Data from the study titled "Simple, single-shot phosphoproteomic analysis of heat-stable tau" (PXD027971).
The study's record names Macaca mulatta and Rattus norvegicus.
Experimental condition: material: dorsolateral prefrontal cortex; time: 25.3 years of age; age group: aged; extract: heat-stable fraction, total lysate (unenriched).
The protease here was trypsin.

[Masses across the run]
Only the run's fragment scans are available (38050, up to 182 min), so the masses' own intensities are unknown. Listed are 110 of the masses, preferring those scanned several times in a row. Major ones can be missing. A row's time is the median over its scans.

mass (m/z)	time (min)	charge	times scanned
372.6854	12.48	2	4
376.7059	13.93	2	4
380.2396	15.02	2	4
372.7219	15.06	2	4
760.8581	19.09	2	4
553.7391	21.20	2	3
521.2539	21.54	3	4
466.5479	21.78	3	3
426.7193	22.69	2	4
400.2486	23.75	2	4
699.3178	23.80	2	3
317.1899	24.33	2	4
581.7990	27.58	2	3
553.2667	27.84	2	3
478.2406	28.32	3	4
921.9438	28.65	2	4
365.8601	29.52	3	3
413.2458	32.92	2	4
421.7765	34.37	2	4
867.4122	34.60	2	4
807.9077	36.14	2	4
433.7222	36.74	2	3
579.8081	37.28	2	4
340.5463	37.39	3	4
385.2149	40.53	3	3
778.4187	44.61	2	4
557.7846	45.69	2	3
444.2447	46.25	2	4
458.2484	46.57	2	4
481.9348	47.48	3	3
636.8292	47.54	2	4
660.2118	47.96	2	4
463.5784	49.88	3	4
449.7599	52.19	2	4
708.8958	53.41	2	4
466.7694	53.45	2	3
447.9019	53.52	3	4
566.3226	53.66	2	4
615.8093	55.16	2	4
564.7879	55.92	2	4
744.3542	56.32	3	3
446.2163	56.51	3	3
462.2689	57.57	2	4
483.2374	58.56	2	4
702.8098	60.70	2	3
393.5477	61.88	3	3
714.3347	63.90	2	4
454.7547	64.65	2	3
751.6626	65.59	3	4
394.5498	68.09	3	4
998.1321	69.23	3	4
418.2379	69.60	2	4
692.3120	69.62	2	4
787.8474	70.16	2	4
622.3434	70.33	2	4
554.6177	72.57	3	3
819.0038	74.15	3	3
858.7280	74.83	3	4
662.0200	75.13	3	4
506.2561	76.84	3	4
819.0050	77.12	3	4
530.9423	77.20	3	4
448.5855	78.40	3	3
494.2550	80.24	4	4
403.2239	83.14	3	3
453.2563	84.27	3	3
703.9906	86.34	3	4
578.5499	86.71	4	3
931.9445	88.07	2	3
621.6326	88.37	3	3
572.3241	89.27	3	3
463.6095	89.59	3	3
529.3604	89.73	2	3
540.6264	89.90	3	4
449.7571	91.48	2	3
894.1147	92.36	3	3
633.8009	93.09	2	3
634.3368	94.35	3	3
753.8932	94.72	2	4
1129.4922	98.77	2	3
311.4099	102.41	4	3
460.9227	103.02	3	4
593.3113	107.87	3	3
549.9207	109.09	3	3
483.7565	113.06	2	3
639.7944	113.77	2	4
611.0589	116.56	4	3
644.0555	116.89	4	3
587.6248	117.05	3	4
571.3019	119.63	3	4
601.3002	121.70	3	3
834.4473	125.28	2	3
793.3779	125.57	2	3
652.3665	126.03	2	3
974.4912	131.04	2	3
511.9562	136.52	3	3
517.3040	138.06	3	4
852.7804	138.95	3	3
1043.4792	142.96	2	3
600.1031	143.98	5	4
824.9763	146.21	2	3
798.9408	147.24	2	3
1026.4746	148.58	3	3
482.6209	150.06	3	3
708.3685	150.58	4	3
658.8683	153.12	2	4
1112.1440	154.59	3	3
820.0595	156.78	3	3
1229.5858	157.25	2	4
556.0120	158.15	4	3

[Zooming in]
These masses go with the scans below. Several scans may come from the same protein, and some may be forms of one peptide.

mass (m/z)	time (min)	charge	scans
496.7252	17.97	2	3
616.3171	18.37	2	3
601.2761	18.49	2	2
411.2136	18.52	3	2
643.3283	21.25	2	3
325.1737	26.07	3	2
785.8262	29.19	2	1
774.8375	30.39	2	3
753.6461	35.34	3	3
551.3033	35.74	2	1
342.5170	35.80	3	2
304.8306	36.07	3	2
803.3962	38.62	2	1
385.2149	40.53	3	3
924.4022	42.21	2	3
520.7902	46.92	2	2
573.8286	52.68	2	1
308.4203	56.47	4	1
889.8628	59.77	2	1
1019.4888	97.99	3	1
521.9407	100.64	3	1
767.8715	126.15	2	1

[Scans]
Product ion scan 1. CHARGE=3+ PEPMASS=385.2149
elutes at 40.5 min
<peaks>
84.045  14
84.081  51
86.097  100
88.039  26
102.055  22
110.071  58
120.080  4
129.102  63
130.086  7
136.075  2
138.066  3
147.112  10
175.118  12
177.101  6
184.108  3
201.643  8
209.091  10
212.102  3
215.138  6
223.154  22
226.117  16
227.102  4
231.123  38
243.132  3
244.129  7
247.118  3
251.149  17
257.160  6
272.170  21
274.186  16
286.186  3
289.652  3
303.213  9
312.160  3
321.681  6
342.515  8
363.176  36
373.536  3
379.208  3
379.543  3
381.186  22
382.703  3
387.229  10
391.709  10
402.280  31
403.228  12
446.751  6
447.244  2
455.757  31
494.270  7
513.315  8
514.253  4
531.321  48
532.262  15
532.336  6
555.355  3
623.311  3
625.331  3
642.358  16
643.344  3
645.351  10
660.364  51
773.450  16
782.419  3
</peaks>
Interpreted peaks: 86.097 imm. L/I, 129.102 y1-H2O, 110.071 imm. H, 660.364 y5, 84.081 imm. K-NH3, 531.321 y4, 363.176 b3-H2O, 455.757 y7++, 402.280 y3, 88.039 a1, 381.186 b3, 102.055 imm. E, 223.154 internal HI-CO, 251.149 internal HI, 773.450 y6, 226.117 b2-H2O, 642.358 y5-H2O, 84.045 imm. E-H2O, 387.229 y6++, 147.112 y1, 303.213 y2, 201.643 y3++, 513.315 y4-H2O, 130.086 y1-NH3, 494.270 b4, 244.129 b2, 257.160 y4-H2O++, 321.681 y5-H2O++, 446.751 y7-H2O++, 215.138 internal IE-CO, 227.102 b2-NH3, 312.160 b5++, 286.186 y2-NH3, 243.132 internal IE, 623.311 b5, 379.543 parent-NH3+++, 379.208 parent-H2O+++, 643.344 y5-NH3, 447.244 y7-NH3++
Possible peptides:
* DKHIEEVRK: 99%
Protein: Stathmin (EGK_00403, G7MHQ3)

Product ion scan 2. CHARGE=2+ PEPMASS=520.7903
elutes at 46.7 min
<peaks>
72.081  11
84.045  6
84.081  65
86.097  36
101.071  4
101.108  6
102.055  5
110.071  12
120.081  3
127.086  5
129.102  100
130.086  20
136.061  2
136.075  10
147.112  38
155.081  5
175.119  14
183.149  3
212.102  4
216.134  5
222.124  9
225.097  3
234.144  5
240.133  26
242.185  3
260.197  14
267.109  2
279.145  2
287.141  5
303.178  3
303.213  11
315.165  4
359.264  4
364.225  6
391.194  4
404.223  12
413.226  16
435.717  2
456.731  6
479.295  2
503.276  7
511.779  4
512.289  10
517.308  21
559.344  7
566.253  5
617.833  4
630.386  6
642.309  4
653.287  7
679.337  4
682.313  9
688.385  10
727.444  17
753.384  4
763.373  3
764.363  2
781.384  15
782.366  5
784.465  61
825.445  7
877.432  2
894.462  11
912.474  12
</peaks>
Interpreted peaks: 129.102 y1-H2O, 84.081 imm. K-NH3, 147.112 y1, 86.097 imm. L/I, 130.086 y1-NH3, 413.226 y7++, 781.384 b7, 260.197 y2, 912.474 y8, 110.071 imm. H, 404.223 y7-H2O++, 72.081 imm. V, 894.462 b8, 688.385 y6, 682.313 b6, 559.344 y5, 825.445 y7, 101.108 a1, 84.045 imm. E-H2O, 102.055 imm. E, 216.134 b2, 359.264 y3, 391.194 b7++, 511.779 parent-H2O++, 753.384 a7, 763.373 b7-H2O, 242.185 y2-H2O, 764.363 b7-NH3, 877.432 b8-NH3
Possible peptides:
* KSHEAEVLK: 99%
Protein: Stathmin (EGK_00403, G7MHQ3)
Likely interfering peptide: EKGPILTQR [z=2] - 175.119 y1, 303.178 y2, 315.165 b3, 517.308 y4, 727.444 y6, 784.465 y7

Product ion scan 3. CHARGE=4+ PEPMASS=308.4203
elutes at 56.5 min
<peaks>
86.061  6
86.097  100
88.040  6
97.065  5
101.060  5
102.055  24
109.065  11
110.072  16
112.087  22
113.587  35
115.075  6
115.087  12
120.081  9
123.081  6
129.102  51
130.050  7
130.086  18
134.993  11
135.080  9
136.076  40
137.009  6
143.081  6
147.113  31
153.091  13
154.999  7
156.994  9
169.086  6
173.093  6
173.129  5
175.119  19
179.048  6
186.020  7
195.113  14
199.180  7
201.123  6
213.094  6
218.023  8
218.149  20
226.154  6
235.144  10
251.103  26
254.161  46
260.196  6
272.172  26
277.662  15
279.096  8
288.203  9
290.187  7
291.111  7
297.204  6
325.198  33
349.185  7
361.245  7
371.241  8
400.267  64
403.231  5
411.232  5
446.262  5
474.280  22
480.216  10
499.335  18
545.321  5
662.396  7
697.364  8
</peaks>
Interpreted peaks: 400.267 y3, 129.102 y1-H2O, 254.161 b2, 136.076 imm. Y, 325.198 b3, 147.113 y1, 102.055 imm. E, 112.087 imm. R-NH3, 130.086 y1-NH3, 499.335 y4, 662.396 y5, 297.204 a3, 88.040 imm. D
Possible peptides:
* RPAEDYVPRK: 99%
Protein: Transcription elongation factor A like 5 (TCEAL5, F6XD25)

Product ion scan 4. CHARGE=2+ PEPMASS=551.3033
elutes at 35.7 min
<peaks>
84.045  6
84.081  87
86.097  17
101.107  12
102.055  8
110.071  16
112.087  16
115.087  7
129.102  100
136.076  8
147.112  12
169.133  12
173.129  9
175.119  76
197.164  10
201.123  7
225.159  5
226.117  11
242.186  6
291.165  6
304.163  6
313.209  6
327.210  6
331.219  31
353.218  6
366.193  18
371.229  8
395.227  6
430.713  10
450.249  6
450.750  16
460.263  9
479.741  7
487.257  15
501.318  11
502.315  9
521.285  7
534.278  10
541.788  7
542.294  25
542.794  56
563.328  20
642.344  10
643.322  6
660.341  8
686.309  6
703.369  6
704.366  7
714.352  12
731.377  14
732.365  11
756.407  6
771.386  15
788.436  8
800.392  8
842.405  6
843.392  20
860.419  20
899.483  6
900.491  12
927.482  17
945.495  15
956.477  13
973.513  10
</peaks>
Interpreted peaks: 84.081 imm. K-NH3, 175.119 y1, 542.794 parent-NH3++, 331.219 y2, 542.294 parent-H2O++, 843.392 y7-NH3, 860.419 y7, 366.193 y6++, 927.482 b8, 86.097 imm. L/I, 112.087 imm. R-NH3, 771.386 b7, 487.257 y8++, 731.377 y6, 956.477 y8-NH3, 101.107 a1, 714.352 y6-NH3, 430.713 y7++, 973.513 y8, 642.344 b6, 460.263 y3, 102.055 imm. E, 660.341 y5, 371.229 b3, 842.405 y7-H2O, 313.209 y2-H2O, 242.186 b2, 353.218 b3-H2O, 84.045 imm. E-H2O, 225.159 b2-NH3
Possible peptides:
* KLEAAEERR: 99%
Protein: Stathmin (EGK_00403, G7MHQ3) (or a close relative)

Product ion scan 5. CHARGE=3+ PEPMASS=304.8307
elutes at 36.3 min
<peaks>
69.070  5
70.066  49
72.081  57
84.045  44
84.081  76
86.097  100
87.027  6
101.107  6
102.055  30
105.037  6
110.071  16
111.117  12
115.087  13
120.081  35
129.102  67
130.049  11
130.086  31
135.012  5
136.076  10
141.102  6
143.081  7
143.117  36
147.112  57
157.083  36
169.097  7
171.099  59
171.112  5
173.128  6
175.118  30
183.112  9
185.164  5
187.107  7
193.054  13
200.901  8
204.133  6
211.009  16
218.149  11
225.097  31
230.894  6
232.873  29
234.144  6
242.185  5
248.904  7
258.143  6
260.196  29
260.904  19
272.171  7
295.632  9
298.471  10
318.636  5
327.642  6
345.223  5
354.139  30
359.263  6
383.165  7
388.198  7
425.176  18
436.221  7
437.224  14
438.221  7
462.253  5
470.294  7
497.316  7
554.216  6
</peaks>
Compared with scan 2, this peptide measures about 128.10 Da lighter. Recurring here: that scan's y1, y2 and y3. Moved by the same mass: that scan's b6 to 554.216 (b5 here).
Interpreted peaks: 86.097 imm. L/I, 84.081 imm. K-NH3, 129.102 y1-H2O, 147.112 y1, 72.081 imm. V, 84.045 imm. E-H2O, 225.097 b2, 130.086 y1-NH3, 102.055 imm. E, 354.139 b3, 260.196 y2, 425.176 b4, 110.071 imm. H, 470.294 y4-H2O, 554.216 b5, 359.263 y3, 101.107 imm. K, 242.185 y2-H2O
Possible peptides:
* SHEAEVLK: 99%
Protein: Stathmin (EGK_00403, G7MHQ3)

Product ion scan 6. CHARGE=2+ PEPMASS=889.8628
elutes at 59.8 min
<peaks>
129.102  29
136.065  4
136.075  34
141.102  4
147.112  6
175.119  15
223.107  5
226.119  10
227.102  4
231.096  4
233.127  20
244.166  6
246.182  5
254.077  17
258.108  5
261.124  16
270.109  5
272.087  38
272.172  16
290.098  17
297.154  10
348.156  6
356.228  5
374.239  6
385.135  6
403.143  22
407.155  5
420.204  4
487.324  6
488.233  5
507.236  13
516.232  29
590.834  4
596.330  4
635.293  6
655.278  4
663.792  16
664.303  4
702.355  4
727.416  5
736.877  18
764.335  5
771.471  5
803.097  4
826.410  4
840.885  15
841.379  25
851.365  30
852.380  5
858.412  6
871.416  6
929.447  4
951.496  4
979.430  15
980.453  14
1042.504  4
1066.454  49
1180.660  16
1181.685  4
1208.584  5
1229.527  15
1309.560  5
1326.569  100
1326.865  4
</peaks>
Interpreted peaks: 1326.569 y11, 1066.454 y9, 272.087 b3-H2O, 136.075 imm. Y, 851.365 y7, 233.127 internal YP-CO, 290.098 b3, 663.792 y11++, 261.124 internal YP, 175.119 y1, 1229.527 y10, 979.430 y8, 507.236 y4, 635.293 y5, 348.156 internal SYP, 1309.560 y11-NH3, 258.108 internal EQ, 764.335 y6, 420.204 y3, 655.278 y11-NH3++
Possible peptides:
* DSSYPYSQSEQSMNR: 90%
Protein: BAG family molecular chaperone regulator 4 (BAG4, H9G256)

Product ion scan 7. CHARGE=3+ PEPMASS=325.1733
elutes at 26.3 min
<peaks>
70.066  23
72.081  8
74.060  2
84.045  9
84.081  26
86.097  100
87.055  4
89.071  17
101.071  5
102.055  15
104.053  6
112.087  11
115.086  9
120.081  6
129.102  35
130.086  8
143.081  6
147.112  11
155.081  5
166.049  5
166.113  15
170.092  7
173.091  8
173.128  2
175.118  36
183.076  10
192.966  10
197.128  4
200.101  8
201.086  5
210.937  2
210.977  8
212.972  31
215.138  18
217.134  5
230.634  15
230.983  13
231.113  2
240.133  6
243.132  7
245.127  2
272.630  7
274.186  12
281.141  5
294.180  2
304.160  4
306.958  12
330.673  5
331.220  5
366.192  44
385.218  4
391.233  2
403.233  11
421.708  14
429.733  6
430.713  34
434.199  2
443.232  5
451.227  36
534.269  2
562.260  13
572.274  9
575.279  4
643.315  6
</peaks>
Against scan 4, this peptide measures about 128.09 Da lighter. Recurring here: scan 4's y1, y2, y6++ and y7++. Shifted by that mass: scan 4's b3 to 243.132 (b2 here).
Interpreted peaks: 86.097 imm. L/I, 366.192 y6++, 175.118 y1, 430.713 y7++, 215.138 a2, 230.634 y3++, 102.055 imm. E, 166.113 y2++, 421.708 y7-H2O++, 112.087 imm. R-NH3, 183.076 internal EA-H2O, 84.045 imm. E-H2O, 115.086 internal AA-CO, 572.274 y4-NH3, 173.091 internal EA-CO, 243.132 b2, 643.315 y5-NH3, 143.081 internal AA, 201.086 internal EA, 331.220 y2, 330.673 y5++, 443.232 y3-NH3
Possible peptides:
* LEAAEERR: 99%
Protein: Stathmin (EGK_00403, G7MHQ3) (or a close relative)

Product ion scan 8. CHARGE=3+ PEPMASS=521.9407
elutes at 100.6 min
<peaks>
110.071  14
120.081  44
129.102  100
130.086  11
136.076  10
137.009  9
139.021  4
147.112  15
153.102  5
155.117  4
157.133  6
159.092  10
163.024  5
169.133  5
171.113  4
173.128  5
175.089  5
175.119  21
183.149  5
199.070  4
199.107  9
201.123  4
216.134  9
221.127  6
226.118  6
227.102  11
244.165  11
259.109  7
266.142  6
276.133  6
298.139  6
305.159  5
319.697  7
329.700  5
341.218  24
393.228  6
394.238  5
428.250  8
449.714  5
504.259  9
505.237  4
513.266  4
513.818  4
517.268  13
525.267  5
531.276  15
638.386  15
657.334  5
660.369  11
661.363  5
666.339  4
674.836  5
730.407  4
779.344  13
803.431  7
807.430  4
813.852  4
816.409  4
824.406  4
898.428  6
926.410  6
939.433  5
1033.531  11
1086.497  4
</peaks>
Interpreted peaks: 129.102 y1-H2O, 120.081 imm. F, 341.218 y3, 638.386 y6, 147.112 y1, 531.276 b5, 517.268 y9++, 1033.531 y9, 244.165 y2, 130.086 y1-NH3, 199.107 b2-NH3, 216.134 b2, 428.250 y4, 319.697 y6++, 393.228 y7++, 266.142 b5++, 674.836 y12++, 513.266 b5-H2O, 171.113 y3++
Possible peptides:
* SKESVPEFPLSPPK plus a sodium ion in place of a proton (+21.982 Da), site not determined: 90%
Protein: Stathmin (EGK_00403, G7MHQ3)

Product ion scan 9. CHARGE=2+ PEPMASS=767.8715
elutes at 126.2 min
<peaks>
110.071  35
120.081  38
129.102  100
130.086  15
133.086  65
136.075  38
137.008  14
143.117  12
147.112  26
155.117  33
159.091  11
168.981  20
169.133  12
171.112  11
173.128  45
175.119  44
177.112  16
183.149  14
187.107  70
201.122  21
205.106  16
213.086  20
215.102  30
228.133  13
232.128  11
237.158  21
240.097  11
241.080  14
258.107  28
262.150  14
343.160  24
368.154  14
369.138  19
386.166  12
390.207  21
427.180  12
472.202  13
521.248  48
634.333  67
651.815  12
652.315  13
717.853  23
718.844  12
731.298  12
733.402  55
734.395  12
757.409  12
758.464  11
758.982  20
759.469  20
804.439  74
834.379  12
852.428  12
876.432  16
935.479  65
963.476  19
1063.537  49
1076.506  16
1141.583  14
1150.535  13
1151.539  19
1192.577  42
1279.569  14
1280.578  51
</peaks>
Interpreted peaks: 804.439 y7, 187.107 a2, 634.333 y5, 935.479 y8, 733.402 y6, 1063.537 y9, 521.248 y4, 175.119 y1, 1192.577 y10, 215.102 b2, 343.160 b3, 390.207 y3, 262.150 y2, 368.154 internal QEQ-H2O, 472.202 b4, 652.315 y11-NH3++, 651.815 y11-H2O++, 731.298 b6, 386.166 internal QEQ
Possible peptides:
* DVQEQMAVLMQSR: 99%
Protein: Rab GTPase-binding effector protein 1 (RABEP1, H9ESF8)

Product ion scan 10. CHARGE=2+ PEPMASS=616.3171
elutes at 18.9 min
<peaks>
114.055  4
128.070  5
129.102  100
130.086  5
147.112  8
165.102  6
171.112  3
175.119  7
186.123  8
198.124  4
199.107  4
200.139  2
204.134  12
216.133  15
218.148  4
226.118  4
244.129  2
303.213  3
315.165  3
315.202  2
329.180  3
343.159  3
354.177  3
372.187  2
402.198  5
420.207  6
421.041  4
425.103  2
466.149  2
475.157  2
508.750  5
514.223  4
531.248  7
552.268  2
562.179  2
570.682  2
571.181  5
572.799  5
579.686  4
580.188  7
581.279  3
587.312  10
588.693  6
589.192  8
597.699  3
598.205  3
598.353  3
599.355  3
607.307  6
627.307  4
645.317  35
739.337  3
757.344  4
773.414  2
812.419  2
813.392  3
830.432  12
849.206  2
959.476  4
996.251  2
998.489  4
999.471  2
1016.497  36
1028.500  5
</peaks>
Interpreted peaks: 129.102 y1-H2O, 1016.497 y10, 645.317 y6, 216.133 b2, 204.134 y2, 830.432 y8, 587.312 b6, 147.112 y1, 186.123 y2-H2O, 420.207 y4, 607.307 parent-H2O++, 402.198 b4, 508.750 y10++, 572.799 y11++, 130.086 y1-NH3, 1028.500 b10, 627.307 y6-H2O, 959.476 y9, 198.124 b2-H2O, 998.489 y10-H2O, 226.118 internal PQ, 199.107 b2-NH3, 315.165 y3-H2O, 773.414 y7, 372.187 internal KGEG, 999.471 y10-NH3, 812.419 b8
Possible peptides:
* SKGEGKPQSEGK: 99%
Protein: Transcription elongation factor A like 5 (TCEAL5, F6XD25)

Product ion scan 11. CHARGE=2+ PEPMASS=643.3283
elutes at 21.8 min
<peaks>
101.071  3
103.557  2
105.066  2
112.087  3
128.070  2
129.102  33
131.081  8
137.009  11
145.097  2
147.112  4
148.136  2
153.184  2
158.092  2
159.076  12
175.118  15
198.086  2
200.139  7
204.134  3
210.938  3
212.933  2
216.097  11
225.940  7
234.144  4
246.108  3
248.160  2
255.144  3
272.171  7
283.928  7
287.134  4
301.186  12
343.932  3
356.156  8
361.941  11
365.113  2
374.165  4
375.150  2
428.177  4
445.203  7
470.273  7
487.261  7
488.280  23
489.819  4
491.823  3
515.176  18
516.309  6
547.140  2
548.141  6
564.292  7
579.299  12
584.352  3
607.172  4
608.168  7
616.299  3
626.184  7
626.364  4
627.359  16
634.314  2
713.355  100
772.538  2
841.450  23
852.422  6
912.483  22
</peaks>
Interpreted peaks: 713.355 y6, 841.450 y7, 912.483 y8, 175.118 y1, 159.076 b2, 216.097 internal SQ, 131.081 a2, 356.156 b4-H2O, 200.139 internal AK, 487.261 y4, 445.203 b5, 564.292 y10++, 272.171 y2, 287.134 internal ASQ, 374.165 b4, 428.177 b5-NH3, 246.108 b3, 101.071 imm. Q, 112.087 imm. R-NH3, 255.144 y2-NH3, 616.299 y5, 158.092 y1-NH3, 198.086 internal SQ-H2O
Possible peptides:
* SASQAKPESQPR: 99%
Protein: Transcription elongation factor A like 5 (TCEAL5, F6XD25)

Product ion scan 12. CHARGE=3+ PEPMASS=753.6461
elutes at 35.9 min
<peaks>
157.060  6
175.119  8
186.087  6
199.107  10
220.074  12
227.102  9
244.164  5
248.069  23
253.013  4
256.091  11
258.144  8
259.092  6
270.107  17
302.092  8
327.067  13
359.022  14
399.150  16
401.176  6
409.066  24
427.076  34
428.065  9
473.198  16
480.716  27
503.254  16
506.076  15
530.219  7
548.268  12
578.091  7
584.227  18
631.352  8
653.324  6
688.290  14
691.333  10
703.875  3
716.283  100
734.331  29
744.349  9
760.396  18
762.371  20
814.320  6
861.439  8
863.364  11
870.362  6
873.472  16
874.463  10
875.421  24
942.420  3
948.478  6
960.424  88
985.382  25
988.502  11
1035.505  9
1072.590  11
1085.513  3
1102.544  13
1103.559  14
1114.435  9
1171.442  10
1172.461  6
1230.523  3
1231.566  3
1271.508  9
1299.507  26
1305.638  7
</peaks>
Interpreted peaks: 716.283 b6, 960.424 y9, 734.331 y7, 480.716 y9++, 1299.507 b12, 985.382 b9, 584.227 internal PGDEGQ, 270.107 internal PGD, 399.150 internal EPGD, 688.290 a6, 548.268 y5, 863.364 y8, 1171.442 b11, 1271.508 a12, 1114.435 b10, 258.144 y2-H2O, 530.219 b4, 401.176 b3, 870.362 b8, 942.420 y9-H2O
Possible peptides:
* REDEGEPGDEGQPEGEGSQEK: 99%
Protein: Transcription elongation factor A like 5 (TCEAL5, F6XD25)
Likely interfering peptide: GSEENLDEAREQK [z=2] - 631.352 y5, 760.396 y6, 875.421 y7, 988.502 y8, 1102.544 y9, 1230.523 b11

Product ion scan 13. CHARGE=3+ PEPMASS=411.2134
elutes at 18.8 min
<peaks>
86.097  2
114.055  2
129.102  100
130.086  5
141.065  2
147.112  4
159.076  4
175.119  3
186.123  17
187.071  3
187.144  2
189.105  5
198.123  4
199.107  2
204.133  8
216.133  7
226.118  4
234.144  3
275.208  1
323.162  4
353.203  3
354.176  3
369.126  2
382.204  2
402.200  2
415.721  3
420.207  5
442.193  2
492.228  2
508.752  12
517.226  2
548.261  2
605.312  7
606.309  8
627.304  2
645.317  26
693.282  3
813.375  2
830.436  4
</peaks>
Same neutral mass as scan 10, at another charge and at about the same time. Recurring here: scan 10's b2, b4, y1, y2, y4, y6, y8 and y10++.
Interpreted peaks: 129.102 y1-H2O, 645.317 y6, 186.123 y2-H2O, 508.752 y10++, 204.133 y2, 216.133 b2, 420.207 y4, 130.086 y1-NH3, 147.112 y1, 198.123 b2-H2O, 323.162 y6++, 830.436 y8, 415.721 y8++, 627.304 y6-H2O, 199.107 b2-NH3, 402.200 b4, 382.204 y11+++, 442.193 b5-NH3, 548.261 y5
Possible peptides:
* SKGEGKPQSEGK: 99%
Protein: Transcription elongation factor A like 5 (TCEAL5, F6XD25)

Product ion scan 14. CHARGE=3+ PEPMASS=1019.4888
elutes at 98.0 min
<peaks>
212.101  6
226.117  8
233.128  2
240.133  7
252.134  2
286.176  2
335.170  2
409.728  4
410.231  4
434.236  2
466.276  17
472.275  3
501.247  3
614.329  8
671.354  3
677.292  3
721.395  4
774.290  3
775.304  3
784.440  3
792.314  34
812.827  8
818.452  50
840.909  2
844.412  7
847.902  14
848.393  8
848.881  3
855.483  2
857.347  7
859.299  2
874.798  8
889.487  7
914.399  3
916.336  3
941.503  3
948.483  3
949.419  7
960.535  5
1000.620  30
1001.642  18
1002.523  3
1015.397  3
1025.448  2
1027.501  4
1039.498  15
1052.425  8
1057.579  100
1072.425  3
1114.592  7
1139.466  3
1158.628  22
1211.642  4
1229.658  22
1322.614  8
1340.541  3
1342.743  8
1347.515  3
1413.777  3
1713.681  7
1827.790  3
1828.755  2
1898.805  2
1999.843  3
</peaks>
Interpreted peaks: 1057.579 y11, 818.452 y8, 792.314 b6, 1158.628 y12, 1229.658 y13, 466.276 y4, 812.827 b16-H2O++, 1342.743 y14, 226.117 internal APG, 1052.425 b8, 240.133 internal PAA, 889.487 y9, 857.347 b17++, 949.419 b19++, 1713.681 b17, 960.535 y10, 1211.642 y13-H2O, 410.231 y8++ isotope, 409.728 y8++, 721.395 y7, 1139.466 b9, 677.292 b5, 774.290 b6-H2O, 775.304 b6-NH3, 1002.523 y23++, 1340.541 b12, 1413.777 y15, 286.176 internal LAT, 252.134 internal PGP
Possible peptides:
* ERDFEDPYSGGSSGSAALATPAAPGPTPPPR as its M+1 isotope: 99%
Protein: Src homology 2 domain containing F (SHF, A0A5F8ATP9)

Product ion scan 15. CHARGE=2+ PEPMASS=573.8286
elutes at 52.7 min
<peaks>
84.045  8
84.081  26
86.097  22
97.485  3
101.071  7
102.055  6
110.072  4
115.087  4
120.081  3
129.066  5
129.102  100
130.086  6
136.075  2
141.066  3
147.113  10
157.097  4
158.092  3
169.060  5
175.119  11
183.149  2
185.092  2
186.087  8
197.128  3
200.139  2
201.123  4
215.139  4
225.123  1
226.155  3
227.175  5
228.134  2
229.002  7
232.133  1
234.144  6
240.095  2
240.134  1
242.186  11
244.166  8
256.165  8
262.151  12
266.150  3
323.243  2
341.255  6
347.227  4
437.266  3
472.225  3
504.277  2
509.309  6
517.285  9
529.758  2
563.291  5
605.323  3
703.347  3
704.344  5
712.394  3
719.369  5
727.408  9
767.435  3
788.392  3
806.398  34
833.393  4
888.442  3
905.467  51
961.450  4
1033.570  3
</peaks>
Interpreted peaks: 905.467 y8, 806.398 y7, 84.081 imm. K-NH3, 86.097 imm. L/I, 262.151 y2, 242.186 b2, 175.119 y1, 517.285 y9++, 84.045 imm. E-H2O, 341.255 b3, 102.055 imm. E, 719.369 y6, 158.092 y1-NH3, 1033.570 y9, 888.442 y8-NH3, 605.323 y5, 788.392 y7-H2O, 504.277 y4, 323.243 b3-H2O
Possible peptides:
* IKVSNTLESR: 99%
Protein: V-type proton ATPase subunit E 1 (Atp6v1e1, Q6PCU2, Rattus norvegicus)

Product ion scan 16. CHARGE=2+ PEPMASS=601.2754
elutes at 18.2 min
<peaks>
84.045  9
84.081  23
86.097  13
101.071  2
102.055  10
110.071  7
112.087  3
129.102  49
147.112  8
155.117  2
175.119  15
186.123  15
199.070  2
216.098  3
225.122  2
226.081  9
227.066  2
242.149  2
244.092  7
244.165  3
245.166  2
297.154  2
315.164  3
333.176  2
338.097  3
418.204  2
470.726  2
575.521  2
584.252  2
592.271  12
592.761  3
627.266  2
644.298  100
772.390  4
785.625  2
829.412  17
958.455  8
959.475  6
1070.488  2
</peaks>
Interpreted peaks: 644.298 y5, 84.081 imm. K-NH3, 829.412 y7, 175.119 y1, 186.123 internal GK, 592.271 parent-H2O++, 102.055 a1, 226.081 b2-H2O, 84.045 imm. E-H2O, 958.455 y8, 244.092 b2, 772.390 y6, 592.761 parent-NH3++, 112.087 imm. R-NH3, 216.098 a2, 315.164 internal EGK, 627.266 y5-NH3, 297.154 internal EGK-H2O, 227.066 b2-NH3, 418.204 y3, 470.726 y8-H2O++
Possible peptides:
* ENEGKPENER: 99%
Protein: Transcription elongation factor A like 5 (TCEAL5, F6XD25)

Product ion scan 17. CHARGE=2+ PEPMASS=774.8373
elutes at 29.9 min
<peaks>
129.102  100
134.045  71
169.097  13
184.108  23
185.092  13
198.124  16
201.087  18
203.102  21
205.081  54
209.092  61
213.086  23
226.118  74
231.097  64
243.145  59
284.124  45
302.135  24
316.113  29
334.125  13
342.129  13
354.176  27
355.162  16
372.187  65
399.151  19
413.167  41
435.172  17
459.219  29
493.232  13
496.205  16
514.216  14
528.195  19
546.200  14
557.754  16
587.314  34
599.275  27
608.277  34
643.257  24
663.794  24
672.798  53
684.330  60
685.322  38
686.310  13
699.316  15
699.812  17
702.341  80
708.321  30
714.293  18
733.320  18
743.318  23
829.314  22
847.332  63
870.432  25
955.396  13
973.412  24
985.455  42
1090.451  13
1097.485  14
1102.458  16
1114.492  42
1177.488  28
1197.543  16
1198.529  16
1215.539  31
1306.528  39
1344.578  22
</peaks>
Interpreted peaks: 702.341 b6, 226.118 b2-NH3, 134.045 y1, 372.187 b3, 231.097 internal ET, 847.332 y8, 684.330 b6-H2O, 243.145 b2, 205.081 y2, 672.798 b12++, 284.124 internal DPA, 985.455 b9, 1114.492 b10, 413.167 internal PADE, 1306.528 y12, 587.314 b5, 608.277 b11++, 1215.539 b11, 708.321 b13++, 459.219 b4, 316.113 y3-H2O, 1177.488 y11, 354.176 b3-H2O, 599.275 b11-H2O++, 870.432 b8, 663.794 b12-H2O++, 643.257 internal PADETE, 302.135 internal TEA, 213.086 internal DP, 1344.578 b12, 829.314 y8-H2O, 203.102 internal ET-CO, 399.151 internal DPAD, 201.087 internal EA, 699.812 b13-H2O++ isotope, 435.172 y4, 557.754 b10++, 1197.543 b11-H2O, 1198.529 b11-NH3, 355.162 b3-NH3, 699.316 b13-H2O++, 546.200 y5-H2O, 514.216 internal PADET, 1090.451 y10, 334.125 y3, 169.097 internal PA, 185.092 internal DP-CO, 493.232 b9++
Possible peptides:
* NKESKDPADETEAD: 99%
Protein: Stathmin (EGK_00403, G7MHQ3)

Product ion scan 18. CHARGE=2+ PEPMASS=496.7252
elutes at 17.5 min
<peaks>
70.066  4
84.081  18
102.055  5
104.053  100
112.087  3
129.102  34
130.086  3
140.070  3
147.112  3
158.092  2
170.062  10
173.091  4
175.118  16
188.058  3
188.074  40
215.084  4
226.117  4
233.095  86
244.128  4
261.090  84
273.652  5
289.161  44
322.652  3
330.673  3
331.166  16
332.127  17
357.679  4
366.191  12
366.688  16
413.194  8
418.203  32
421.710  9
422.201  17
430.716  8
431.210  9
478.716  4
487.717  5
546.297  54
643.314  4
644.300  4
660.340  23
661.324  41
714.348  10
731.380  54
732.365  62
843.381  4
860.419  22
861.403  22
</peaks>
Interpreted peaks: 104.053 imm. M, 233.095 a2, 261.090 b2, 732.365 y6, 546.297 y4, 289.161 y2, 661.324 y5, 418.203 y3, 861.403 y7, 84.081 imm. K-NH3, 422.201 y7-H2O++, 332.127 b3, 366.688 y6++, 175.118 y1, 331.166 y5++, 714.348 y6-H2O, 431.210 y7++, 102.055 imm. E, 273.652 y4++, 487.717 parent-H2O++, 643.314 y5-H2O, 244.128 internal N[+0.9840]K, 357.679 y6-H2O++, 644.300 y5-NH3, 322.652 y5-NH3++, 112.087 imm. R-NH3, 158.092 y1-NH3
Possible peptides:
* MEAN[+0.9840]KENR: 99%
Protein: Stathmin (EGK_00403, G7MHQ3)

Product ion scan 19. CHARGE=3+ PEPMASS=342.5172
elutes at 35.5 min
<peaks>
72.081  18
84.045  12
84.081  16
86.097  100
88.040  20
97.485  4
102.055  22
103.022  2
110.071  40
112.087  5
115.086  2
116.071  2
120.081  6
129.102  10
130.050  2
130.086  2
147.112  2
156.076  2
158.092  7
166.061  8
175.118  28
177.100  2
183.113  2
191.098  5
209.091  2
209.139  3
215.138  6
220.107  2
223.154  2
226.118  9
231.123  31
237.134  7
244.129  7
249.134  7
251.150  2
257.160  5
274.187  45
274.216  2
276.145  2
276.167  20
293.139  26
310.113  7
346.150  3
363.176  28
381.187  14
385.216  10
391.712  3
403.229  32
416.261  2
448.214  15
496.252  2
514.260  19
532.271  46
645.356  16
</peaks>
Relative to scan 1, the neutral mass is about 128.09 Da lighter. The peaks in common include scan 1's b2 and b3. Moved by the same mass: scan 1's y2 to 175.118 (y1 here), y3 to 274.187 (y2 here), y4 to 403.229 (y3 here), y5 to 532.271 (y4 here), y6 to 645.356 (y5 here).
Interpreted peaks: 86.097 imm. L/I, 532.271 y4, 274.187 y2, 110.071 imm. H, 403.229 y3, 363.176 b3-H2O, 175.118 y1, 102.055 imm. E, 88.040 a1, 514.260 y4-H2O, 72.081 imm. V, 84.081 imm. K-NH3, 645.356 y5, 381.187 b3, 84.045 imm. E-H2O, 385.216 y3-H2O, 226.118 b2-H2O, 244.129 b2, 158.092 y1-NH3, 112.087 imm. R-NH3, 257.160 y2-NH3, 191.098 b3++, 391.712 y6++, 251.150 internal HI, 223.154 internal HI-CO
Possible peptides:
* DKHIEEVR: 99%
Protein: Stathmin (EGK_00403, G7MHQ3)

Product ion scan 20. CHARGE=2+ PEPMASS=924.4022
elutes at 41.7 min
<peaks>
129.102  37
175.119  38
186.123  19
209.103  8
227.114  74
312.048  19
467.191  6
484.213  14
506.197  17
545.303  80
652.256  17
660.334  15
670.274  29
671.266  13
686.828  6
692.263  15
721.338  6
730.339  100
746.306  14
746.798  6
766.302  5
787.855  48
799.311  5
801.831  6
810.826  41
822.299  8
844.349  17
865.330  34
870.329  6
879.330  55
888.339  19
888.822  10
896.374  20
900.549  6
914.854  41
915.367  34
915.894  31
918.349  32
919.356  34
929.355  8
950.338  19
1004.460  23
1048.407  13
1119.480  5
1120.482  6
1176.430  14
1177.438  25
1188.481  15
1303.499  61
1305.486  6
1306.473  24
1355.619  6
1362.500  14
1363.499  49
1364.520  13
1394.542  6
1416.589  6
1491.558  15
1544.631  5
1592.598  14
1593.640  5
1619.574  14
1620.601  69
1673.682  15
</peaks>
Interpreted peaks: 730.339 y12++, 545.303 y4, 1303.499 b12, 787.855 y13++, 175.119 y1, 915.894 parent-NH3++, 1004.460 y8, 844.349 b8, 652.256 b12++, 1673.682 b15, 1188.481 b11, 660.334 y5, 686.828 y11++, 1416.589 b13, 1355.619 y11-NH3, 1120.482 y9 isotope, 721.338 y12-H2O++, 1544.631 b14, 1119.480 y9
Possible peptides:
* GTDDSPRDSQEDLQER: 99%
Protein: Transcription elongation factor A like 5 (TCEAL5, F6XD25)

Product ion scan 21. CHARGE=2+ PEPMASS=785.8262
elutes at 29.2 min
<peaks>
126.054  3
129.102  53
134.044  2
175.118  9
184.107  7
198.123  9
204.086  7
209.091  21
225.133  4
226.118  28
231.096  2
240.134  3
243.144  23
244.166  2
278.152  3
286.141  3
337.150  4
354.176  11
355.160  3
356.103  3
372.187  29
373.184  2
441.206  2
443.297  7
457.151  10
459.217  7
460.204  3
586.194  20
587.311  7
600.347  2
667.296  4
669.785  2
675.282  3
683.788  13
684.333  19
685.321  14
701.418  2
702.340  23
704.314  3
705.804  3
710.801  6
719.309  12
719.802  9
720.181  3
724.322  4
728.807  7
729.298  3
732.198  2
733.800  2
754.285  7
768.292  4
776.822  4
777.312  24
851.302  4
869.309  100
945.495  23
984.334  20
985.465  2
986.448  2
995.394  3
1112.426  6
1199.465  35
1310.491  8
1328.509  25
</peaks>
Relative to scan 17, this peptide measures about 21.98 Da heavier. Recurring here: that scan's b2, b3, b4, b5, b6, b9 and y1. Moved by the same mass, divided by the ion's charge: scan 17's b12++ to 683.788, b13++ to 719.309, y3 to 356.103, y4 to 457.151, y8 to 869.309.
Interpreted peaks: 869.309 y8, 1199.465 y11, 372.187 b3, 226.118 b2-NH3, 1328.509 y12, 777.312 parent-NH3++, 243.144 b2, 702.340 b6, 984.334 y9, 586.194 y5, 684.333 b6-H2O, 685.321 b6-NH3, 683.788 b12++, 719.309 b13++, 354.176 b3-H2O, 457.151 y4, 719.802 y13-H2O++, 1310.491 y12-H2O, 587.311 b5, 728.807 y13++, 459.217 b4, 1112.426 y10, 710.801 b13-NH3++, 225.133 b2-H2O, 776.822 parent-H2O++, 851.302 y8-H2O, 355.160 b3-NH3, 675.282 b12-NH3++, 356.103 y3, 460.204 internal ESKD, 231.096 internal ET, 441.206 b4-H2O, 985.465 b9, 134.044 y1
Possible peptides:
* NKESKDPADETEAD plus a sodium ion in place of a proton (+21.982 Da), site not determined: 90%
Protein: Stathmin (EGK_00403, G7MHQ3)

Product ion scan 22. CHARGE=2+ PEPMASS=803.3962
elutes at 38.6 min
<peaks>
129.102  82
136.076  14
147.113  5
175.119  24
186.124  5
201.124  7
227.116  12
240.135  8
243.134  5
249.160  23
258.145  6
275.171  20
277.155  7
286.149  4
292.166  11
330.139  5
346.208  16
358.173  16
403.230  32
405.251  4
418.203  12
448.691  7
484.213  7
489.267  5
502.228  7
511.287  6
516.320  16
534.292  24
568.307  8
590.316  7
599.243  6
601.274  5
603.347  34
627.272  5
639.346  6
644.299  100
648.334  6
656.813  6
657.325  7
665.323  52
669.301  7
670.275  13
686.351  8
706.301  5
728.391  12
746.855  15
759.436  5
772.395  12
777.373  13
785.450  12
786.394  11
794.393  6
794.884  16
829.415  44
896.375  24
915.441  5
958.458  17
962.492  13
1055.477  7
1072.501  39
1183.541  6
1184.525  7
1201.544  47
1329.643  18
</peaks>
Compared with scan 16, this peptide measures about 404.24 Da heavier. Shared peaks include scan 16's y1, y3, y5, y6, y7 and y8. Moved by the same mass: scan 16's b2 to 648.334 (b5 here).
Interpreted peaks: 644.299 y5, 665.323 y11++, 1201.544 y10, 829.415 y7, 1072.501 y9, 534.292 b4, 175.119 y1, 249.160 a2, 1329.643 y11, 958.458 y8, 794.884 parent-NH3++, 746.855 y12++, 136.076 imm. Y, 777.373 b6, 962.492 b8, 418.203 y3, 772.395 y6, 292.166 internal YK, 240.135 internal KE-H2O, 1184.525 y10-NH3, 1055.477 y9-NH3, 277.155 b2, 794.393 parent-H2O++, 656.813 y11-NH3++, 258.145 internal KE, 648.334 b5, 1183.541 y10-H2O, 186.124 internal GK, 601.274 y10++, 627.272 y5-NH3, 405.251 b3, 286.149 y2-H2O
Possible peptides:
* LYKENEGKPENER: 99%
Protein: Transcription elongation factor A like 5 (TCEAL5, F6XD25)

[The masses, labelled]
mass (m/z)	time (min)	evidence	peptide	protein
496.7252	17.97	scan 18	MEAN[+0.9840]KENR	Stathmin (G7MHQ3)
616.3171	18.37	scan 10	SKGEGKPQSEGK	TCEAL5
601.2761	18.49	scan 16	ENEGKPENER	TCEAL5
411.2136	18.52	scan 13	SKGEGKPQSEGK	TCEAL5
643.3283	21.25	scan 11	SASQAKPESQPR	TCEAL5
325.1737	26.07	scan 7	LEAAEERR	Stathmin (G7MHQ3) (or a close relative)
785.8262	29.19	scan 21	NKESKDPADETEAD, carrying a sodium ion in place of a proton (+21.982 Da) at an undetermined site	Stathmin (G7MHQ3)
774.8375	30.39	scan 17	NKESKDPADETEAD	Stathmin (G7MHQ3)
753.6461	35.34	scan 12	REDEGEPGDEGQPEGEGSQEK	TCEAL5
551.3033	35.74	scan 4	KLEAAEERR	Stathmin (G7MHQ3) (or a close relative)
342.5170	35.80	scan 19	DKHIEEVR	Stathmin (G7MHQ3)
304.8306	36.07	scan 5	SHEAEVLK	Stathmin (G7MHQ3)
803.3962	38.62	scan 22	LYKENEGKPENER	TCEAL5
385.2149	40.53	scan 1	DKHIEEVRK	Stathmin (G7MHQ3)
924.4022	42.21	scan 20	GTDDSPRDSQEDLQER	TCEAL5
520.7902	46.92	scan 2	KSHEAEVLK	Stathmin (G7MHQ3)
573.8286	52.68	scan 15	IKVSNTLESR	Atp6v1e1
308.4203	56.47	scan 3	RPAEDYVPRK	TCEAL5
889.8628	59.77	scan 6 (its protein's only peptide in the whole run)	DSSYPYSQSEQSMNR	BAG4 (rests on one peptide)
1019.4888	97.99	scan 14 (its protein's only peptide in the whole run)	ERDFEDPYSGGSSGSAALATPAAPGPTPPPR as its M+1 isotope	SHF (rests on one peptide)
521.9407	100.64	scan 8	SKESVPEFPLSPPK with a sodium ion in place of a proton (+21.982 Da); the site is not settled	Stathmin (G7MHQ3)
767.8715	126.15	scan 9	DVQEQMAVLMQSR	RABEP1

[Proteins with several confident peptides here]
- Scans 1, 2, 4, 5, 7, 8, 17, 18, 19 and 21: 9 peptides of Stathmin (EGK_00403, G7MHQ3). These scans cover residues 27-40, 52-69, 104-111 and 126-148 of its 148 residues. 2 of the peptides could also come from a close relative.
- Scans 3, 10, 11, 12, 13, 16, 20 and 22: 7 peptides of Transcription elongation factor A like 5 (TCEAL5, F6XD25). These scans cover residues 4-16, 54-74, 78-101, 106-115 and 123-138 of its 206 residues.